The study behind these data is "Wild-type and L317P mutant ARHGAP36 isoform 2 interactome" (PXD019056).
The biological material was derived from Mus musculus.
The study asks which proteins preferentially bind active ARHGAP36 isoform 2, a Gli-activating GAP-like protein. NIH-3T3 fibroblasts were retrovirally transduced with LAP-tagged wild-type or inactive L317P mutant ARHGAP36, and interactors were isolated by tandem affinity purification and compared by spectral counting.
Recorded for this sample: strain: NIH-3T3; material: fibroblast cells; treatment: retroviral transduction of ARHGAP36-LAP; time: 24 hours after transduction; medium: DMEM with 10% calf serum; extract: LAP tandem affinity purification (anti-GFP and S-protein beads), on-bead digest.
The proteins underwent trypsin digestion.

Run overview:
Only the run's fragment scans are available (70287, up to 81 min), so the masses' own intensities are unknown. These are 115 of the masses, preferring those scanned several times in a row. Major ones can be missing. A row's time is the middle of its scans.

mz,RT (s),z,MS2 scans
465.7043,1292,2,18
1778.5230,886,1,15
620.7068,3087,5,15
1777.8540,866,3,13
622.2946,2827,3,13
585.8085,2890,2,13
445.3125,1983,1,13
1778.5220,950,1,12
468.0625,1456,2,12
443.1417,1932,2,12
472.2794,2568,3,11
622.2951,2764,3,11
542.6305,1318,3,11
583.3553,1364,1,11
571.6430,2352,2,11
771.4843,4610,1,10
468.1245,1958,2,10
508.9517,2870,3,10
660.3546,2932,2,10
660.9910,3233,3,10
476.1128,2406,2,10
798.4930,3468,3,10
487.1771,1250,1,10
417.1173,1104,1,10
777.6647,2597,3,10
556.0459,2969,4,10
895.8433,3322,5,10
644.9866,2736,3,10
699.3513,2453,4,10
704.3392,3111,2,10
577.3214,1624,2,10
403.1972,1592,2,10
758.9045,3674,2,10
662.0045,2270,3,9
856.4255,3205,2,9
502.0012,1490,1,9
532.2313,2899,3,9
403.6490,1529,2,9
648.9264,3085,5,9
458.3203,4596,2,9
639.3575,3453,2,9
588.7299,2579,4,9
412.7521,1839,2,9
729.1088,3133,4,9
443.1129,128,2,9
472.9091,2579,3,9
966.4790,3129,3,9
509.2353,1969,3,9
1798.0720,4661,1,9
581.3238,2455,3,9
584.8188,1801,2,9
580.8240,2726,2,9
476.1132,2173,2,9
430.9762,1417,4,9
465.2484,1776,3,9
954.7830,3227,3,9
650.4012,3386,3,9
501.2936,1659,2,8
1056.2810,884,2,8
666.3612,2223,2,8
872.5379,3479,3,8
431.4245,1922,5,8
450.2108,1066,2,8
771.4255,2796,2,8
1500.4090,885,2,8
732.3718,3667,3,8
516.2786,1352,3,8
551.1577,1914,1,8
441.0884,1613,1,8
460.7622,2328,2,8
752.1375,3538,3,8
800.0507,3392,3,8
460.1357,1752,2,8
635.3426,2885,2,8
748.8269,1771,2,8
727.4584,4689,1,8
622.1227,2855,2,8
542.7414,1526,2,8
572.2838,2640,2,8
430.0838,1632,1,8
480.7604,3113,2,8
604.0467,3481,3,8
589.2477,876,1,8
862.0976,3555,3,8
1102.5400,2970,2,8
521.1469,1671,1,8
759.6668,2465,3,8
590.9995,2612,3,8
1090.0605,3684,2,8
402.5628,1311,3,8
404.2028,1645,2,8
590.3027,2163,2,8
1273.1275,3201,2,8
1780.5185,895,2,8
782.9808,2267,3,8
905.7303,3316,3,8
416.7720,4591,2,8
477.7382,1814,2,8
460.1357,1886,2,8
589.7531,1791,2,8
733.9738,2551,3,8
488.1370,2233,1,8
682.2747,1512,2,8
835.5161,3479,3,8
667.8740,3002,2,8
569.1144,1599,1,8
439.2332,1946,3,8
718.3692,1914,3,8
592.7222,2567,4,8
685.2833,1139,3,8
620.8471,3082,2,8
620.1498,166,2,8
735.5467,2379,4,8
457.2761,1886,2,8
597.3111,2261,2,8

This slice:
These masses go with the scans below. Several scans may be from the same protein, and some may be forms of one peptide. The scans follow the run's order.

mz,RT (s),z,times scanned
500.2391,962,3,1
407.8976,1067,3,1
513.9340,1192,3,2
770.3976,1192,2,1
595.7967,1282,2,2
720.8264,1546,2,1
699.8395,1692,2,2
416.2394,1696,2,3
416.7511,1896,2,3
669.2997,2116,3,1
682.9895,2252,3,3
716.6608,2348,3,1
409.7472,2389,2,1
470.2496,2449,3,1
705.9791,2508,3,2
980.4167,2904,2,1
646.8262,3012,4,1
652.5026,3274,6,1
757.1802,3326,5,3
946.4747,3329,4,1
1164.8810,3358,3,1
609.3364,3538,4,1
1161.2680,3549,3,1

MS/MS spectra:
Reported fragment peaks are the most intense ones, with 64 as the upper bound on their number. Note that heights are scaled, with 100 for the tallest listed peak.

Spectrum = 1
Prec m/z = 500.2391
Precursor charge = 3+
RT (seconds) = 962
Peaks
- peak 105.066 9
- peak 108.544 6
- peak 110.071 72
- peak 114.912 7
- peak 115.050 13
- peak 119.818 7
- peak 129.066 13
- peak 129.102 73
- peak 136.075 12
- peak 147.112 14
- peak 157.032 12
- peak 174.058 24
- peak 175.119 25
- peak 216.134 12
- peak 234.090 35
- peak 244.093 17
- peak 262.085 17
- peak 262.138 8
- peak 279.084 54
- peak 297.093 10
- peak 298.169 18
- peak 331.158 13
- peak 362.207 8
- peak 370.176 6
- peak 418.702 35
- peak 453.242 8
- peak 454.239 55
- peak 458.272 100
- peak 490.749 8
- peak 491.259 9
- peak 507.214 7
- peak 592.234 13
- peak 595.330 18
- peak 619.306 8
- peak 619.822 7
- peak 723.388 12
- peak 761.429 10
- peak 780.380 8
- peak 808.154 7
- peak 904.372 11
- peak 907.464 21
Ion assignments:
175.119 → y1
458.272 → y4
595.330 → y5
298.169 → y5²⁺
723.388 → y7
907.464 → y9
454.239 → y9²⁺
262.085 → b2
592.234 → b5
904.372 → b9
234.090 → a2
129.066 → internal-GA
216.134 → internal-SK
331.158 → internal-SKD
110.071 → imm H
Hits: {"SC[+71.0371]SKDPSGAHPSVR": "fairly high, 90%"}
Protein: KH domain-containing, RNA-binding, signal transduction-associated protein 1 (Khdrbs1, Q60749)

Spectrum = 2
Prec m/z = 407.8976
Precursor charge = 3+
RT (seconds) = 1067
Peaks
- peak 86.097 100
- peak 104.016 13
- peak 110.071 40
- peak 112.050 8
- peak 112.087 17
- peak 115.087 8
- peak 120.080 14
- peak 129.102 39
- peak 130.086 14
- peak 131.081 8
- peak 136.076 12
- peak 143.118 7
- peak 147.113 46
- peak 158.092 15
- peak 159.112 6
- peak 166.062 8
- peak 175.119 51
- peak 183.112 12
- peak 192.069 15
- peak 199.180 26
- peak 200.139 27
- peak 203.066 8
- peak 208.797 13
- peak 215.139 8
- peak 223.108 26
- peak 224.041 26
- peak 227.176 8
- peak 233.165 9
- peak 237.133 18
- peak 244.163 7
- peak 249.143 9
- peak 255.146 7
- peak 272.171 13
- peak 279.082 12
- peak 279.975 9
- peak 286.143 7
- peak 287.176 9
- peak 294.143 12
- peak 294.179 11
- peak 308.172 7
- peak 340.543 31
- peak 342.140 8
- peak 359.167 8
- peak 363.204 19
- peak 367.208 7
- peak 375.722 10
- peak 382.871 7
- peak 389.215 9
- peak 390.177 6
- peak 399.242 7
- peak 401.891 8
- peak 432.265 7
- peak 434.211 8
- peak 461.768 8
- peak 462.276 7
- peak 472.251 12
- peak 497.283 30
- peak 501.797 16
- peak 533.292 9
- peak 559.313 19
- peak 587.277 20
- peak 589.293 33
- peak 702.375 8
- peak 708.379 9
Ion assignments:
175.119 → y1
272.171 → y2
497.283 → y4
249.143 → y4²⁺
375.722 → y6²⁺
432.265 → y7²⁺
340.543 → y8³⁺
203.066 → b2
359.167 → b3
472.251 → b4
363.204 → b6²⁺
158.092 → y1-NH3
255.146 → y2-NH3
367.208 → y6-NH3²⁺
501.797 → y8-NH3²⁺
559.313 → y9-NH3²⁺
342.140 → b3-NH3
708.379 → b6-NH3
401.891 → precursor-H2O³⁺
86.097 → imm L/I
112.087 → imm R-NH3
Hits: {"SDRIPRPQPR": "high, 99%"}
Protein: Heterogeneous nuclear ribonucleoprotein Q (Syncrip, A0AA74KTA7)

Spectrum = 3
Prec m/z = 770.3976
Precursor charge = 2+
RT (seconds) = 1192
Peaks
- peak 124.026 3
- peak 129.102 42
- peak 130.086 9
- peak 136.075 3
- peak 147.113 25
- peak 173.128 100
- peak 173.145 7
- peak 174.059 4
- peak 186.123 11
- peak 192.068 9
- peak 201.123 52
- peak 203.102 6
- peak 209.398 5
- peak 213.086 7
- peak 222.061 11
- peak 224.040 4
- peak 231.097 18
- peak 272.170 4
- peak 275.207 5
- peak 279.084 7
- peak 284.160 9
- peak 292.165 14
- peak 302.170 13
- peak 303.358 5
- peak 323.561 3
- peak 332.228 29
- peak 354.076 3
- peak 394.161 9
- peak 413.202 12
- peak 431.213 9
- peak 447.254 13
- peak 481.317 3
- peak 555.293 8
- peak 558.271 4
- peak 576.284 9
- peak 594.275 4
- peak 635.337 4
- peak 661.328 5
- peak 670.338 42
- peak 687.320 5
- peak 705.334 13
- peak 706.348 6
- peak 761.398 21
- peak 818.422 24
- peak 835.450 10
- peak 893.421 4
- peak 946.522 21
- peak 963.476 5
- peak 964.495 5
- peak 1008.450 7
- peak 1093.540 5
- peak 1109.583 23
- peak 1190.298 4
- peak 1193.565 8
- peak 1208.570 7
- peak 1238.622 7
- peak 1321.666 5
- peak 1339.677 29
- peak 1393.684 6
Ion assignments:
147.113 → y1
275.207 → y2
332.228 → y3
447.254 → y4
705.334 → y6
818.422 → y7
946.522 → y8
1109.583 → y9
555.293 → y9²⁺
1238.622 → y10
1339.677 → y11
670.338 → y11²⁺
201.123 → b2
302.170 → b3
431.213 → b4
594.275 → b5
835.450 → b7
964.495 → b8
1093.540 → b9
1208.570 → b10
1393.684 → b12
129.102 → y1-H2O
130.086 → y1-NH3
1321.666 → y11-H2O
661.328 → y11-H2O²⁺
284.160 → b3-H2O
413.202 → b4-H2O
173.128 → a2
761.398 → precursor-H2O²⁺
186.123 → internal-GK
203.102 → internal-TE-CO
213.086 → internal-TE-H2O
231.097 → internal-TE
292.165 → internal-YK
394.161 → internal-TEY
136.075 → imm Y
Hits: {"TVTEYKIEEDGKK": "high, 99%"}
Protein: Eukaryotic translation initiation factor 3 subunit G (Eif3g, Q9Z1D1)

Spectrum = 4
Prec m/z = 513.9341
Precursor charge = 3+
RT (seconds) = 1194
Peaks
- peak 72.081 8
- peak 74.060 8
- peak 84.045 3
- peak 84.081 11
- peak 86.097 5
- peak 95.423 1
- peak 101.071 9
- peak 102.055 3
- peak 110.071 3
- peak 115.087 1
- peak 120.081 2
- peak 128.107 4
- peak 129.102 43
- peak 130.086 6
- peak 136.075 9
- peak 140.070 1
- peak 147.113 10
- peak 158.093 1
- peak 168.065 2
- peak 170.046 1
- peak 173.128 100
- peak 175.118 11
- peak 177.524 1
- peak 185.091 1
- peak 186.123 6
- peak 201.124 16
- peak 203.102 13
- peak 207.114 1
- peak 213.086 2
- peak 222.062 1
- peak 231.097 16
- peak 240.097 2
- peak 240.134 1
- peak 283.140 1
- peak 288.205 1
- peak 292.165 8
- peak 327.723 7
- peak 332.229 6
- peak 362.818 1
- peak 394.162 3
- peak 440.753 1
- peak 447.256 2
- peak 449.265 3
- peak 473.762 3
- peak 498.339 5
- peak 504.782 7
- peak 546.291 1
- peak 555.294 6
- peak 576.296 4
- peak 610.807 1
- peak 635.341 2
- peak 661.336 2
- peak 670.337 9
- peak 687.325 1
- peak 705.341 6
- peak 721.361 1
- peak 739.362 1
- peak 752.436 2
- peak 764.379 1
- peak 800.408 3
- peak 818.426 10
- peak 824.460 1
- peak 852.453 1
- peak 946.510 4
The same neutral mass as scan 3, at another charge and at about the same time. Recurring here: that scan's y1, y3, y4, y6, y7, y8, y9²⁺ and y11²⁺.
Ion assignments:
147.113 → y1
74.060 → y1²⁺
332.229 → y3
447.256 → y4
576.296 → y5
705.341 → y6
818.426 → y7
946.510 → y8
473.762 → y8²⁺
555.294 → y9²⁺
670.337 → y11²⁺
201.124 → b2
129.102 → y1-H2O
130.086 → y1-NH3
687.325 → y6-H2O
800.408 → y7-H2O
546.291 → y9-H2O²⁺
610.807 → y10-H2O²⁺
661.336 → y11-H2O²⁺
173.128 → a2
186.123 → internal-GK
203.102 → internal-TE-CO
213.086 → internal-TE-H2O
231.097 → internal-TE
292.165 → internal-YK
394.162 → internal-TEY
72.081 → imm V
84.045 → imm E-H2O
84.081 → imm K-NH3
86.097 → imm L/I
102.055 → imm E
136.075 → imm Y
Hits: {"TVTEYKIEEDGKK": "high, 99%"}
Protein: Eukaryotic translation initiation factor 3 subunit G (Eif3g, Q9Z1D1)

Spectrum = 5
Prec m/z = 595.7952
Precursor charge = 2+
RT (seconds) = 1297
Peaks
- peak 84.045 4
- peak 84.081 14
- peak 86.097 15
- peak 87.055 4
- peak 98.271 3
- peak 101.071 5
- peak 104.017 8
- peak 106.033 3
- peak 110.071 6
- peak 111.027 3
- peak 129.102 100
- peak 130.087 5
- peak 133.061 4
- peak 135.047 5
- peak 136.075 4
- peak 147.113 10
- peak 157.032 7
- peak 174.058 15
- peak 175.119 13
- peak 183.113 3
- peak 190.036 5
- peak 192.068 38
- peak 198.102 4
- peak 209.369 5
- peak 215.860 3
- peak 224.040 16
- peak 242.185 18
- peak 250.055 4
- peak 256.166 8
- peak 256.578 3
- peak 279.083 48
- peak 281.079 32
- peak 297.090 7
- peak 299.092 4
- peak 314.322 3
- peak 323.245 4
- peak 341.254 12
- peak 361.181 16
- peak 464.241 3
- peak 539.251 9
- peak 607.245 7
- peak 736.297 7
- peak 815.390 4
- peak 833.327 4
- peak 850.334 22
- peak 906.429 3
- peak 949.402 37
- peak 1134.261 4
Ion assignments:
175.119 → y1
361.181 → y3
607.245 → y5
736.297 → y6
850.334 → y7
949.402 → y8
539.251 → y9²⁺
242.185 → b2
341.254 → b3
323.245 → b3-H2O
84.045 → imm E-H2O
84.081 → imm K-NH3
86.097 → imm L/I
87.055 → imm N
Hits: {"LKVNEMDGER": "high, 99%"}
Protein: Liprin-beta-1 (Ppfibp1, Q8C8U0)

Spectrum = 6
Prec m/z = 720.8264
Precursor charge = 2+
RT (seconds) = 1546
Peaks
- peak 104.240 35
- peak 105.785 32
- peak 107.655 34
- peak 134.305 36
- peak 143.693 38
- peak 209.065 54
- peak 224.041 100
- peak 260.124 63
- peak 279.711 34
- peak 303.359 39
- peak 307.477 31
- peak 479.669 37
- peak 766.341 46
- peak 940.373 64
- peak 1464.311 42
Ion assignments:
766.341 → y6
940.373 → y7
260.124 → b3
Hits: {"TGTLQC[+71.0371]ETTMER": "fairly high, 90%"}
Protein: Telomeric repeat-binding factor 1 (Terf1, P70371)

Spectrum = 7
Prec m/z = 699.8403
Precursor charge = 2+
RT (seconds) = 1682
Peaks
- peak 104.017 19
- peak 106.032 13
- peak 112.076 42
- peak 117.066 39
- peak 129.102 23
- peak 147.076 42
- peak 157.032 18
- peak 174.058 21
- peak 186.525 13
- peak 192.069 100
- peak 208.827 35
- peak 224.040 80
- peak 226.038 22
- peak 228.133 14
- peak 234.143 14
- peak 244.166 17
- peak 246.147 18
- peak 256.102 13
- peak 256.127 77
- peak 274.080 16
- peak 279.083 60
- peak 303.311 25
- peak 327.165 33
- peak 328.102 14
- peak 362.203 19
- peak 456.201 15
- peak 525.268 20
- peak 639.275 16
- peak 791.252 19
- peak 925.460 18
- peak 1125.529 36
Ion assignments: no ion series assigned
Hits: no confident match

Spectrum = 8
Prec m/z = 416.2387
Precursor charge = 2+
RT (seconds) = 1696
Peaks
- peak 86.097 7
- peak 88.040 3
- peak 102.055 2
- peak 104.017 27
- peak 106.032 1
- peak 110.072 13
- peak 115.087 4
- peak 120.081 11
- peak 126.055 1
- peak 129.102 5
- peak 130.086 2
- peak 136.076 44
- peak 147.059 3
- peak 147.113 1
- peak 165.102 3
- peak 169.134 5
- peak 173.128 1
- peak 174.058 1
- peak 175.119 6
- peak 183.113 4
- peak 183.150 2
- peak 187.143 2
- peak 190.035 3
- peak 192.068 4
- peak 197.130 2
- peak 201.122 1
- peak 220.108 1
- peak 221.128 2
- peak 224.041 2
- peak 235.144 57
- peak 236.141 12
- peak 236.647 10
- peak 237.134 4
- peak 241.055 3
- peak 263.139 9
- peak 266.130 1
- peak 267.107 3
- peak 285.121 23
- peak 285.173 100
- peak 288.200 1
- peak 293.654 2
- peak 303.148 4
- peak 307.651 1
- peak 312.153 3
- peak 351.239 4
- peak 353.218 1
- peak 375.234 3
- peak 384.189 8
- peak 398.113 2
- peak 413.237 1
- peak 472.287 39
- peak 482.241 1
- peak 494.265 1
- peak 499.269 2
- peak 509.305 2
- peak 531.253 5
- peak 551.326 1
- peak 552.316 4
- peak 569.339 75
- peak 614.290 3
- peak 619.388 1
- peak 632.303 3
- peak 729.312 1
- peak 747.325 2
Ion assignments:
175.119 → y1
288.200 → y2
375.234 → y3
472.287 → y4
236.647 → y4²⁺
569.339 → y5
285.173 → y5²⁺
263.139 → b2
551.326 → y5-H2O
552.316 → y5-NH3
235.144 → a2
173.128 → internal-SL-CO
183.113 → internal-SL-H2O
201.122 → internal-SL
86.097 → imm L/I
136.076 → imm Y
Hits: {"YVPPSLR": "high, 99%"}
Protein: Eukaryotic translation initiation factor 3 subunit G (Eif3g, Q9Z1D1) (or a close relative)

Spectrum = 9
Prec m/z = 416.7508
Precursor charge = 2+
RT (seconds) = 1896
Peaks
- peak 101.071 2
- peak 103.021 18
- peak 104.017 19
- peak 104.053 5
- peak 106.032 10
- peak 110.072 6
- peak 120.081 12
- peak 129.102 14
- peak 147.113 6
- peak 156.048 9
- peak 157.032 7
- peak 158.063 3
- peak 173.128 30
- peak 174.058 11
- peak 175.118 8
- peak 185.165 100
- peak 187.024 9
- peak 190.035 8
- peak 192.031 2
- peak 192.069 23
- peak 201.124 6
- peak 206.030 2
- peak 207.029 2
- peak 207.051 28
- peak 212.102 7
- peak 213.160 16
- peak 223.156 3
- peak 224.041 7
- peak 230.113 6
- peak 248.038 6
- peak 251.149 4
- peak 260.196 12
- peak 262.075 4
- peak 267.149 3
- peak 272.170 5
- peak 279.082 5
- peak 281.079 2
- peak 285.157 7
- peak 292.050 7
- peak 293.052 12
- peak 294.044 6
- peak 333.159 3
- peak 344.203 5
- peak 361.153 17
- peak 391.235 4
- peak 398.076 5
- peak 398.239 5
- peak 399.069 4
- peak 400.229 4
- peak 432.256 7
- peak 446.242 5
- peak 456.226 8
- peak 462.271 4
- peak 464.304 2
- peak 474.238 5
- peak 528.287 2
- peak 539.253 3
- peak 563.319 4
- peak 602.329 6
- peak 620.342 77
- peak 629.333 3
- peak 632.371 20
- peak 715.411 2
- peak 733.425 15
Ion assignments:
147.113 → y1
260.196 → y2
391.235 → y3
462.271 → y4
563.319 → y5
620.342 → y6
733.425 → y7
213.160 → b2
129.102 → y1-H2O
602.329 → y6-H2O
715.411 → y7-H2O
185.165 → a2
212.102 → internal-GTA-H2O
230.113 → internal-GTA
361.153 → internal-GTAM
104.053 → imm M
Hits: {"VIGTAMIK": "high, 99%"}
Protein: Small ribosomal subunit protein uS17m (Mrps17, Q9CQE3)

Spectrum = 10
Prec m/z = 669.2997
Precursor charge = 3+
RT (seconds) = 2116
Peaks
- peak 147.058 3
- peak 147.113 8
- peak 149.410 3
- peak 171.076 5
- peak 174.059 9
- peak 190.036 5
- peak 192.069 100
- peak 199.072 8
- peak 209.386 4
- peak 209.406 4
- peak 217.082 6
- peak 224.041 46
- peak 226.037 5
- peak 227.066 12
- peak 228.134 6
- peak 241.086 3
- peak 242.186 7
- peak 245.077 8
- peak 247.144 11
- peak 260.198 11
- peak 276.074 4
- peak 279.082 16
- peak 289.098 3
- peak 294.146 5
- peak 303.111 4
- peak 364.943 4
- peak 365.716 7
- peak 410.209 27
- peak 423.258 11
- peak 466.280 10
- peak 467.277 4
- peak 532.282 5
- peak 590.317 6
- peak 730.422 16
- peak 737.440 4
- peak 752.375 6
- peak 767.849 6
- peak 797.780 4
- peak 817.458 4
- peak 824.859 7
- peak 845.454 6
Ion assignments:
147.113 → y1
260.198 → y2
730.422 → y6
365.716 → y6²⁺
845.454 → y7
767.849 → y12²⁺
824.859 → y13²⁺
245.077 → b2
242.186 → y2-H2O
227.066 → b2-H2O
217.082 → a2
Hits: {"EDLNC[+71.0371]QEEEDPMNKLK": "fairly high, 90%"}
Protein: Eukaryotic translation initiation factor 3 subunit G (Eif3g, Q9Z1D1)

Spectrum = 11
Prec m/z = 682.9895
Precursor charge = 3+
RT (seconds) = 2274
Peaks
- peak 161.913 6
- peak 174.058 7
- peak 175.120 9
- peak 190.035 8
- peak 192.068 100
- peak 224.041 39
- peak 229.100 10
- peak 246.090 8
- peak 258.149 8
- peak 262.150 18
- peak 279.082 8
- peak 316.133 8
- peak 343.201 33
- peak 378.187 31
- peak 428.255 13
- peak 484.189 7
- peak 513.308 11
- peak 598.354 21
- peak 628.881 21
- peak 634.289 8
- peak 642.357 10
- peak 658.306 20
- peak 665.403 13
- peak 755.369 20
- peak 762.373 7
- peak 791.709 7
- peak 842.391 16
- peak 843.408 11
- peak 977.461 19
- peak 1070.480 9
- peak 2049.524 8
Ion assignments:
175.120 → y1
262.150 → y2
658.306 → y6
755.369 → y7
378.187 → y7²⁺
842.391 → y8
1070.480 → y10
977.461 → b10
229.100 → y4-NH3²⁺
316.133 → internal-PMS
Hits: {"SKGSQGTSPFPMSPPSPDSR": "fairly high, 90%"}
Protein: Liprin-beta-1 (Ppfibp1, Q8C8U0)

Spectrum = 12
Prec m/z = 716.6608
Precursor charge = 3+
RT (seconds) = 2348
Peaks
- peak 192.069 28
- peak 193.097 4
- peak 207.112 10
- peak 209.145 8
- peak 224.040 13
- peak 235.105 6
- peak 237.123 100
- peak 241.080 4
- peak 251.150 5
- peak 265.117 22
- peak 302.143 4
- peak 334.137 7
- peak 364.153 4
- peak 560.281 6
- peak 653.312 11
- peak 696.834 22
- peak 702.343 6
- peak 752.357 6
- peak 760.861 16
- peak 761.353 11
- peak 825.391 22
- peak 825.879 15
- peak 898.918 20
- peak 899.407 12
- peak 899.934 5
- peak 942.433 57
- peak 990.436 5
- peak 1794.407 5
Ion assignments:
560.281 → y11²⁺
653.312 → y12²⁺
696.834 → y13²⁺
760.861 → y14²⁺
825.391 → y15²⁺
898.918 → y16²⁺
942.433 → y17²⁺
265.117 → b2
302.143 → y3-NH3
334.137 → b3-H2O
237.123 → a2
207.112 → internal-SF-CO
235.105 → internal-SF
Hits: {"TYSFEQSWSSSRPASQSGR": "fairly high, 90%"}
Protein: Partitioning defective 3 homolog (Pard3, Q99NH2)

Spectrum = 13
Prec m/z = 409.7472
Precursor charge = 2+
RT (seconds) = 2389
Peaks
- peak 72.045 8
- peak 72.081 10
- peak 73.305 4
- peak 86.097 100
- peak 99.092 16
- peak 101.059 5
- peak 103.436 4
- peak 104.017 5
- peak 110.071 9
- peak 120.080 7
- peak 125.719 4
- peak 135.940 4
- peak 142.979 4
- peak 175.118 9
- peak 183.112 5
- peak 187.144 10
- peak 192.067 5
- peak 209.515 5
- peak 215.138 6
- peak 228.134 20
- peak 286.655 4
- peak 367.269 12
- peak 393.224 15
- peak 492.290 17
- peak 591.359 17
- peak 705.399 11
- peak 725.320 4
Ion assignments:
175.118 → y1
393.224 → y3
492.290 → y4
591.359 → y5
705.399 → y6
228.134 → b2
72.081 → imm V
86.097 → imm L/I
120.080 → imm F
Hits: {"INVVAFR": "high, 99%"}
Protein: Serine/threonine-protein kinase greatwall (Mastl, Q8C0P0)

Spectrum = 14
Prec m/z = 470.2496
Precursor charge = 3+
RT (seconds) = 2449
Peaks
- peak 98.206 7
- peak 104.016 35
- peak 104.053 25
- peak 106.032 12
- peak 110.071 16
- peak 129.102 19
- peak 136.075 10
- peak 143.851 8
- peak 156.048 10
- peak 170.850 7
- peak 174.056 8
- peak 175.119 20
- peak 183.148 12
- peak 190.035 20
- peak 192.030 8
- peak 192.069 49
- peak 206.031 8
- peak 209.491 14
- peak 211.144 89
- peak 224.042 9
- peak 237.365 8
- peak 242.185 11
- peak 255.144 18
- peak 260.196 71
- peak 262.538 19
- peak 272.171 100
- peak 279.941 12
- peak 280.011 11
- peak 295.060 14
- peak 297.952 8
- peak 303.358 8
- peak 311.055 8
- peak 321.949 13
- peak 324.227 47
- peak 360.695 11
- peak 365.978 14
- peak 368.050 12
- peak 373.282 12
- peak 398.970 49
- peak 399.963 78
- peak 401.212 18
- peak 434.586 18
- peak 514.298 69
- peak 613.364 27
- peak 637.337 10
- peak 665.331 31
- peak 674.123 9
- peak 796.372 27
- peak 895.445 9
Ion assignments:
175.119 → y1
272.171 → y2
401.212 → y3
514.298 → y4
613.364 → y5
665.331 → b8
796.372 → b9
895.445 → b10
255.144 → y2-NH3
637.337 → a8
104.053 → imm M
110.071 → imm H
Hits: {"GSGVHGGLMVLEPR": "fairly high, 90%"}
Protein: Liprin-beta-1 (Ppfibp1, Q8C8U0)

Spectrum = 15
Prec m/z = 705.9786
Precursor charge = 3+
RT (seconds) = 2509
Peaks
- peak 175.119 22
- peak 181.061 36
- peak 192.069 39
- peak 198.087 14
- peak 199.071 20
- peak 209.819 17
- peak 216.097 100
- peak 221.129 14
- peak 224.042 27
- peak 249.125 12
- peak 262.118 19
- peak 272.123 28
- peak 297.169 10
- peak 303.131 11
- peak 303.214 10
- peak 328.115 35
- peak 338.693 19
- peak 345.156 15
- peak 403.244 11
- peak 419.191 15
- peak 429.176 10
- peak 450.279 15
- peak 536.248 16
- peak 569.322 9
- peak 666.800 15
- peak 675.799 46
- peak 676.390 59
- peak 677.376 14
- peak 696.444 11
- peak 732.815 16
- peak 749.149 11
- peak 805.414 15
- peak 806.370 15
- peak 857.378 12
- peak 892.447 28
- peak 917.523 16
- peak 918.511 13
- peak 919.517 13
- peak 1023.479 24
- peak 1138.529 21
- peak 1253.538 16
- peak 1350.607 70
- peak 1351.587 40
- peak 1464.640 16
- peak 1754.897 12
Ion assignments:
175.119 → y1
303.214 → y2
450.279 → y3
676.390 → y5
338.693 → y5²⁺
805.414 → y6
892.447 → y7
1023.479 → y8
1138.529 → y9
1253.538 → y10
1350.607 → y11
675.799 → y11²⁺
1464.640 → y12
732.815 → y12²⁺
806.370 → y13²⁺
216.097 → b2
303.131 → b3
666.800 → y11-H2O²⁺
198.087 → b2-H2O
199.071 → b2-NH3
221.129 → internal-TF-CO
249.125 → internal-TF
262.118 → internal-FN
328.115 → internal-PDD
Hits: {"SQSTTFNPDDMSEPEFKR": "high, 99%"}
Protein: Liprin-beta-1 (Ppfibp1, Q8C8U0)

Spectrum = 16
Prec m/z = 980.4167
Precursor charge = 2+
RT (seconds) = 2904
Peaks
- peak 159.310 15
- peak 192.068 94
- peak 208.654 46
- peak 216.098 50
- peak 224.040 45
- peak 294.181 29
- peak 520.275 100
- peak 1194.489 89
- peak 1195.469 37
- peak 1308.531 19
Against scan 15, this peptide measures about 156.10 Da lighter. Shared peaks include that scan's b2. Moved by the same mass: scan 15's y3 to 294.181 (y2 here), y11 to 1194.489 (y10 here), y12 to 1308.531 (y11 here).
Ion assignments:
294.181 → y2
520.275 → y4
1194.489 → y10
1308.531 → y11
216.098 → b2
Hits: {"SQSTTFNPDDMSEPEFK": "fairly high, 90%"}
Protein: Liprin-beta-1 (Ppfibp1, Q8C8U0)

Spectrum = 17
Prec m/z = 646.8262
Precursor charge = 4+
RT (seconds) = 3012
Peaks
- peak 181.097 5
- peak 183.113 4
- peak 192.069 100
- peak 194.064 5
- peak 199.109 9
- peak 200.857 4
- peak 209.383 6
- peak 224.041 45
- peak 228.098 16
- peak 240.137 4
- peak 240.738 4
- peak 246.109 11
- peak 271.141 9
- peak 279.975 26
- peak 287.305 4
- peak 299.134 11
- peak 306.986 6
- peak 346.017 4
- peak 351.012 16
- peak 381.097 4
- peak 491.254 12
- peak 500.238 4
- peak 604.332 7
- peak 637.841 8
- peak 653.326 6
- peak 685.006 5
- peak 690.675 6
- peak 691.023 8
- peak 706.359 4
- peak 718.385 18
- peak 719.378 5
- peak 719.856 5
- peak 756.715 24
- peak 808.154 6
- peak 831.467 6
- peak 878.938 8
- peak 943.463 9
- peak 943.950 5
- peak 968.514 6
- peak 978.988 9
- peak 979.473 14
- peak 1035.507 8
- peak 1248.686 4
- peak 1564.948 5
Ion assignments:
491.254 → y5
604.332 → y6
718.385 → y7
831.467 → y8
968.514 → y9
878.938 → y16²⁺
943.463 → y17²⁺
978.988 → y18²⁺
1035.507 → y19²⁺
690.675 → y19³⁺
756.715 → y21³⁺
246.109 → b3
228.098 → b3-H2O
299.134 → b4-H2O
Hits: {"SASAPTLAETEKETAEHLNLAGTSR": "fairly high, 90%"}
Protein: a variant or close relative of Liprin-beta-1 (Ppfibp1, Q8C8U0)

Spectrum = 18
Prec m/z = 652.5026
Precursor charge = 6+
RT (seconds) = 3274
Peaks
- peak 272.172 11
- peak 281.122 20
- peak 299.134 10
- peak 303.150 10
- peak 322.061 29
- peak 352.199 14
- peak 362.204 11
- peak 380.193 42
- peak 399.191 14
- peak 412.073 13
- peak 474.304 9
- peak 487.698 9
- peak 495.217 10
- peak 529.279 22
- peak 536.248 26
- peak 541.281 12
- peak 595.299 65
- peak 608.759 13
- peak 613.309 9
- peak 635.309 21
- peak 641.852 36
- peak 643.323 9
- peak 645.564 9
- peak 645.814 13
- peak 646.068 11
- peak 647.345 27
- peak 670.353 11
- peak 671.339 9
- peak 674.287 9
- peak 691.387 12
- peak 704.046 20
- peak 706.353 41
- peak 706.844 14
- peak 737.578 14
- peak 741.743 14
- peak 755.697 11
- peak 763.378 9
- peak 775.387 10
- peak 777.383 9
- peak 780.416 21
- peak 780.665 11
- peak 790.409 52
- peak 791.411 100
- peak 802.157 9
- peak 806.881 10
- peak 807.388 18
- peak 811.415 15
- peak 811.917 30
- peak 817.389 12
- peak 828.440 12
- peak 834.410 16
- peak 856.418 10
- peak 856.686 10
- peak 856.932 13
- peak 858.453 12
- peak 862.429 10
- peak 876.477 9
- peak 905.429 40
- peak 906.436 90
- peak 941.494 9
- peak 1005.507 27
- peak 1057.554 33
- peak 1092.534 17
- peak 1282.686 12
Ion assignments:
474.304 → y4
1057.554 → y9
529.279 → y9²⁺
1282.686 → y11
641.852 → y11²⁺
691.387 → y12²⁺
876.477 → y15²⁺
704.046 → y18³⁺
741.743 → y19³⁺
Hits: {"INPYMSSPC[+71.0371]HIEMILTEKEQIVPKPEEEVAQKK": "fairly high, 90%"}
Protein: Large ribosomal subunit protein uL22 (Rpl17, Q9CPR4)

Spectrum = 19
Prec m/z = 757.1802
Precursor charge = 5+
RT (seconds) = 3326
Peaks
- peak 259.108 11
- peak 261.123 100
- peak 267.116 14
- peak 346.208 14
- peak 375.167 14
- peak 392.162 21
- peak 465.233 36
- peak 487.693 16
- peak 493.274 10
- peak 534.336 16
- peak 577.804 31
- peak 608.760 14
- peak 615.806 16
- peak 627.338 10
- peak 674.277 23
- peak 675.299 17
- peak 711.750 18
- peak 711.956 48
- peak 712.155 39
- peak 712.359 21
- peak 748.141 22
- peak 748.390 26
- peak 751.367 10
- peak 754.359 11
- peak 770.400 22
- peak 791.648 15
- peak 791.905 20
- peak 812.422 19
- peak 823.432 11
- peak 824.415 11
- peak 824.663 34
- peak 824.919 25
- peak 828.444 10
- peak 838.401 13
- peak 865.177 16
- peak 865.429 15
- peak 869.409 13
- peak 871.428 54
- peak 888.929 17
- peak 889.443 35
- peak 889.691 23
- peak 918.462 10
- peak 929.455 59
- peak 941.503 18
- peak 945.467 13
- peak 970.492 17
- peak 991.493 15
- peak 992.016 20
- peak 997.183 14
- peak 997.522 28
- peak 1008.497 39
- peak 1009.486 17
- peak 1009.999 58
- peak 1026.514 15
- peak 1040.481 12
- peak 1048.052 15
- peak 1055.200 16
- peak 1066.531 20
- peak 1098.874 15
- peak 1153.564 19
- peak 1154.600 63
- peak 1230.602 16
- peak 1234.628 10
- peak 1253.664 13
Against scan 18, the neutral mass is about 128.11 Da lighter. Moved by the same mass, divided by the ion's charge: scan 18's y9 to 929.455 (y8 here), y9²⁺ to 465.233 (y8²⁺ here), y11 to 1154.600 (y10 here), y11²⁺ to 577.804 (y10²⁺ here), y12²⁺ to 627.338 (y11²⁺ here).
Ion assignments:
346.208 → y3
929.455 → y8
465.233 → y8²⁺
1154.600 → y10
577.804 → y10²⁺
1253.664 → y11
627.338 → y11²⁺
812.422 → y14²⁺
1048.052 → y18²⁺
1234.628 → y21²⁺
823.432 → y21³⁺
997.183 → y25³⁺
1055.200 → y27³⁺
1098.874 → y28³⁺
711.750 → y30⁵⁺
375.167 → internal-NPY
392.162 → internal-PYM
711.956 → y30⁵⁺ iso1
712.155 → y30⁵⁺ iso2
712.359 → y30⁵⁺ iso3
997.522 → y25³⁺ iso1
Hits: {"INPYMSSPC[+71.0371]HIEMILTEKEQIVPKPEEEVAQK": "fairly high, 90%"}
Protein: Large ribosomal subunit protein uL22 (Rpl17, Q9CPR4)

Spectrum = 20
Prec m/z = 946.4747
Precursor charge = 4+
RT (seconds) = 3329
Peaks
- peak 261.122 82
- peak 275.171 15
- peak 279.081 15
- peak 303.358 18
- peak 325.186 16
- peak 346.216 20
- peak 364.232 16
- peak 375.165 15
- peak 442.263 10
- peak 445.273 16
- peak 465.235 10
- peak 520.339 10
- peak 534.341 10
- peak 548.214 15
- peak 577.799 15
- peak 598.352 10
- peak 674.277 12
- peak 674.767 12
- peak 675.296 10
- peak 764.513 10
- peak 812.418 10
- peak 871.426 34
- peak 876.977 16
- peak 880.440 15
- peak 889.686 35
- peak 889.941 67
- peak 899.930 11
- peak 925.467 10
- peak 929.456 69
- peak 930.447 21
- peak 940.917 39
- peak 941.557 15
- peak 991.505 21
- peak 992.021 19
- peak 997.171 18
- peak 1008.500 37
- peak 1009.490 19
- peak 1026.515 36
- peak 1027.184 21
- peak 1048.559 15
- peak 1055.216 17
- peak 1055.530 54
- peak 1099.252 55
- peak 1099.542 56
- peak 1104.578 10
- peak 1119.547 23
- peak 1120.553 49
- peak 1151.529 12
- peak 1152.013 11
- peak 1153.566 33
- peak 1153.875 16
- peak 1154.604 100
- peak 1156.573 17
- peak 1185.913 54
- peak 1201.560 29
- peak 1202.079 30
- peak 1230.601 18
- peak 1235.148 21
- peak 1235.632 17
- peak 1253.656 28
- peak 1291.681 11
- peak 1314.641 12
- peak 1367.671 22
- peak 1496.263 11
Against scan 19, this peptide measures about 1.01 Da heavier. The peaks in common include scan 19's y8, y8²⁺, y10, y10²⁺ and y11. Moved by the same mass, divided by the ion's charge: scan 19's y18²⁺ to 1048.559, y21²⁺ to 1235.148, y27³⁺ to 1055.530.
Ion assignments:
275.171 → y2
445.273 → y4
929.456 → y8
465.235 → y8²⁺
1154.604 → y10
577.799 → y10²⁺
1253.656 → y11
876.977 → y15²⁺
992.021 → y17²⁺
1048.559 → y18²⁺
1235.148 → y21²⁺
1291.681 → y22²⁺
1026.515 → y26³⁺
1055.530 → y27³⁺
1153.566 → y29³⁺
1185.913 → y30³⁺
889.686 → y30⁴⁺
325.186 → b3
375.165 → internal-NPY
889.941 → y30⁴⁺ iso1
Hits: {"INPYMSSPC[+71.0371]HIEMILTEKEQ[+0.9840]IVPKPEEEVAQK": "medium, 80%", "other": "very low, 20%"}
Protein: Large ribosomal subunit protein uL22 (Rpl17, Q9CPR4), if the peptide is right

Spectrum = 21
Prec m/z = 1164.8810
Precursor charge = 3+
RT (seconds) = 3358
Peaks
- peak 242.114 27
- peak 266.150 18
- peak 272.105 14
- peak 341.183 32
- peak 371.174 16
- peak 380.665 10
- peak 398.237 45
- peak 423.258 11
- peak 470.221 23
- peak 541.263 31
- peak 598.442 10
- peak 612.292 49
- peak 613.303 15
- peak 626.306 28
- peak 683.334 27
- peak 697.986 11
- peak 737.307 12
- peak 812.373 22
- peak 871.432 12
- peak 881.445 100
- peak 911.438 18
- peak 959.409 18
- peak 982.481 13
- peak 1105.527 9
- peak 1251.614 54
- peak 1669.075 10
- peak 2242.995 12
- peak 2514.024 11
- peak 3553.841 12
Ion assignments:
398.237 → y4
881.445 → y10
1251.614 → y13
626.306 → y13²⁺
1105.527 → y22²⁺
242.114 → b3
341.183 → b4
470.221 → b5
541.263 → b6
612.292 → b7
683.334 → b8
812.373 → b9
911.438 → b10
982.481 → b11
272.105 → internal-PC[+71.0371]
371.174 → internal-PC[+71.0371]V
Hits: {"[+42.0106]-AAGVEAAAEVAATEPKMEEESGAPC[+71.0371]VPSGNGAPGPK": "fairly high, 90%"}
Protein: Heterogeneous nuclear ribonucleoprotein M (Hnrnpm, Q9D0E1)

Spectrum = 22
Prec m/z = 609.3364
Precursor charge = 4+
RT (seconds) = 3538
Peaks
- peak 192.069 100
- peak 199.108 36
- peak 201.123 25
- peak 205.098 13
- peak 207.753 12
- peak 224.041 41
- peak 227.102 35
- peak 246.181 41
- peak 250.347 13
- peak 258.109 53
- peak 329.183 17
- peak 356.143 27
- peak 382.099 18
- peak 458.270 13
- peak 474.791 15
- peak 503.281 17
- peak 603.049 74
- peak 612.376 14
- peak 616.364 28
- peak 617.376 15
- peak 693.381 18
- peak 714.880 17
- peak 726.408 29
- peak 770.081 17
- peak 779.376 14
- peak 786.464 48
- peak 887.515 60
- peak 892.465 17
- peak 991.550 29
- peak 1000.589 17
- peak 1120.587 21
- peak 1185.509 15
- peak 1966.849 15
Ion assignments:
246.181 → y2
503.281 → y4
616.364 → y5
786.464 → y7
887.515 → y8
1000.589 → y9
693.381 → y18³⁺
726.408 → y19³⁺
258.109 → b3
Hits: {"GAEVEDLRAHIDKLTGILQEVK": "fairly high, 90%"}
Protein: Kinesin-like protein KIF1C (Kif1c, O35071)

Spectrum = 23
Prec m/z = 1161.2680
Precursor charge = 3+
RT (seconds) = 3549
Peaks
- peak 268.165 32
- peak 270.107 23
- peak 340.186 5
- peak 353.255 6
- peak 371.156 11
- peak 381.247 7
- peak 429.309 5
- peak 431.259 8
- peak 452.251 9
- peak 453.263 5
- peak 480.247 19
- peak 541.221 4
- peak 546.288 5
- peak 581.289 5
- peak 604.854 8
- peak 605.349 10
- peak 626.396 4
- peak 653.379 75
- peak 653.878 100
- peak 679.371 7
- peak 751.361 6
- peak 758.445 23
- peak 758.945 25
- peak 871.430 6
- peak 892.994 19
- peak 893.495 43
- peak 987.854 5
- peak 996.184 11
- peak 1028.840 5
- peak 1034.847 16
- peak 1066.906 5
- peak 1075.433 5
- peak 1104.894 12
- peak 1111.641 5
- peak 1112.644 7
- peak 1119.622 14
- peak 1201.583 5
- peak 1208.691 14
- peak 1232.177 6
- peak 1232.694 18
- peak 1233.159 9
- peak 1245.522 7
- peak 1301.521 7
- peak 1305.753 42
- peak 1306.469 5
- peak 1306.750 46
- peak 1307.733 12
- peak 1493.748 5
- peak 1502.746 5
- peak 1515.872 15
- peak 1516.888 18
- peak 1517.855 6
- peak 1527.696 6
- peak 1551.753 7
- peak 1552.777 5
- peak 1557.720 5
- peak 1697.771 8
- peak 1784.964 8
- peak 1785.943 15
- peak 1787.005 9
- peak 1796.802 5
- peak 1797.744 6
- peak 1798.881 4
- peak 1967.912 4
Ion assignments:
431.259 → y4
1111.641 → y10
1208.691 → y11
604.854 → y11²⁺
1305.753 → y12
653.379 → y12²⁺
1515.872 → y14
758.445 → y14²⁺
1784.964 → y17
892.994 → y17²⁺
1232.177 → y23²⁺
1502.746 → y28²⁺
268.165 → b3
381.247 → b4
1245.522 → b12
1697.771 → b16
1493.748 → y28-H2O²⁺
353.255 → a4
270.107 → internal-PGD
340.186 → internal-PEL
371.156 → internal-PTGD
452.251 → internal-PPKE
581.289 → internal-PLPTGD
653.878 → y12²⁺ iso1
758.945 → y14²⁺ iso1
1306.750 → y12 iso1
1516.888 → y14 iso1
Hits: {"GIPLPTGDTS[+79.9663]PEPELLPGDPLPPPKEVINGNIK": "low, 60%", "GIPLPTGDT[+79.9663]SPEPELLPGDPLPPPKEVINGNIK": "very low, 15%", "GIPLPT[+79.9663]GDTSPEPELLPGDPLPPPKEVINGNIK": "very low, 10%"}
Protein: Eukaryotic translation initiation factor 3 subunit G (Eif3g, Q9Z1D1)

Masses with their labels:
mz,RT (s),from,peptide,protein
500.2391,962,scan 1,SC[+71.0371]SKDPSGAHPSVR,Khdrbs1
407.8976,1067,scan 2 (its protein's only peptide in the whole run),SDRIPRPQPR,Syncrip (rests on one peptide)
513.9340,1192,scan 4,TVTEYKIEEDGKK,Eif3g
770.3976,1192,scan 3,TVTEYKIEEDGKK,Eif3g
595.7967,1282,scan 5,LKVNEMDGER,Ppfibp1
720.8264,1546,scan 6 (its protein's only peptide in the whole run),TGTLQC[+71.0371]ETTMER,Terf1 (rests on one peptide)
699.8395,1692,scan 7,not assigned,-
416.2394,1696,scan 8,YVPPSLR,Eif3g (or a close relative)
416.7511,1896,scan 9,VIGTAMIK,Mrps17
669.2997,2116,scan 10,EDLNC[+71.0371]QEEEDPMNKLK,Eif3g
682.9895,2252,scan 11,SKGSQGTSPFPMSPPSPDSR,Ppfibp1
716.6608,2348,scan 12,TYSFEQSWSSSRPASQSGR,Pard3
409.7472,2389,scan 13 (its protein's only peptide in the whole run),INVVAFR,Mastl (rests on one peptide)
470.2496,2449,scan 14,GSGVHGGLMVLEPR,Ppfibp1
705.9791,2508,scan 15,SQSTTFNPDDMSEPEFKR,Ppfibp1
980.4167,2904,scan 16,SQSTTFNPDDMSEPEFK,Ppfibp1
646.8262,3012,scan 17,SASAPTLAETEKETAEHLNLAGTSR,a variant or close relative of Ppfibp1
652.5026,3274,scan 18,INPYMSSPC[+71.0371]HIEMILTEKEQIVPKPEEEVAQKK,Rpl17
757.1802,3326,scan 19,INPYMSSPC[+71.0371]HIEMILTEKEQIVPKPEEEVAQK,Rpl17
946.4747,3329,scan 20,INPYMSSPC[+71.0371]HIEMILTEKEQ[+0.9840]IVPKPEEEVAQK (uncertain),"Rpl17, if the peptide is right"
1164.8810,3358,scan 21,[+42.0106]-AAGVEAAAEVAATEPKMEEESGAPC[+71.0371]VPSGNGAPGPK,Hnrnpm
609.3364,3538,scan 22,GAEVEDLRAHIDKLTGILQEVK,Kif1c
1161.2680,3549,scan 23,GIPLPTGDTS[+79.9663]PEPELLPGDPLPPPKEVINGNIK (site uncertain),Eif3g

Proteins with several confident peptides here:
- Scans 3, 4, 8, 10 and 23: 4 peptides of Eukaryotic translation initiation factor 3 subunit G (Eif3g, Q9Z1D1). These scans cover residues 33-78, 135-150 and 213-219 of its 320 residues. 1 of the peptides could also come from a close relative.
- Scans 5, 11, 14, 15, 16 and 17: 6 peptides of Liprin-beta-1 (Ppfibp1, Q8C8U0) or of its close relatives.
- Scans 18 and 19: 2 peptides of Large ribosomal subunit protein uL22 (Rpl17, Q9CPR4). These scans cover residues 136-168 of its 184 residues. Scan 20 may belong here too.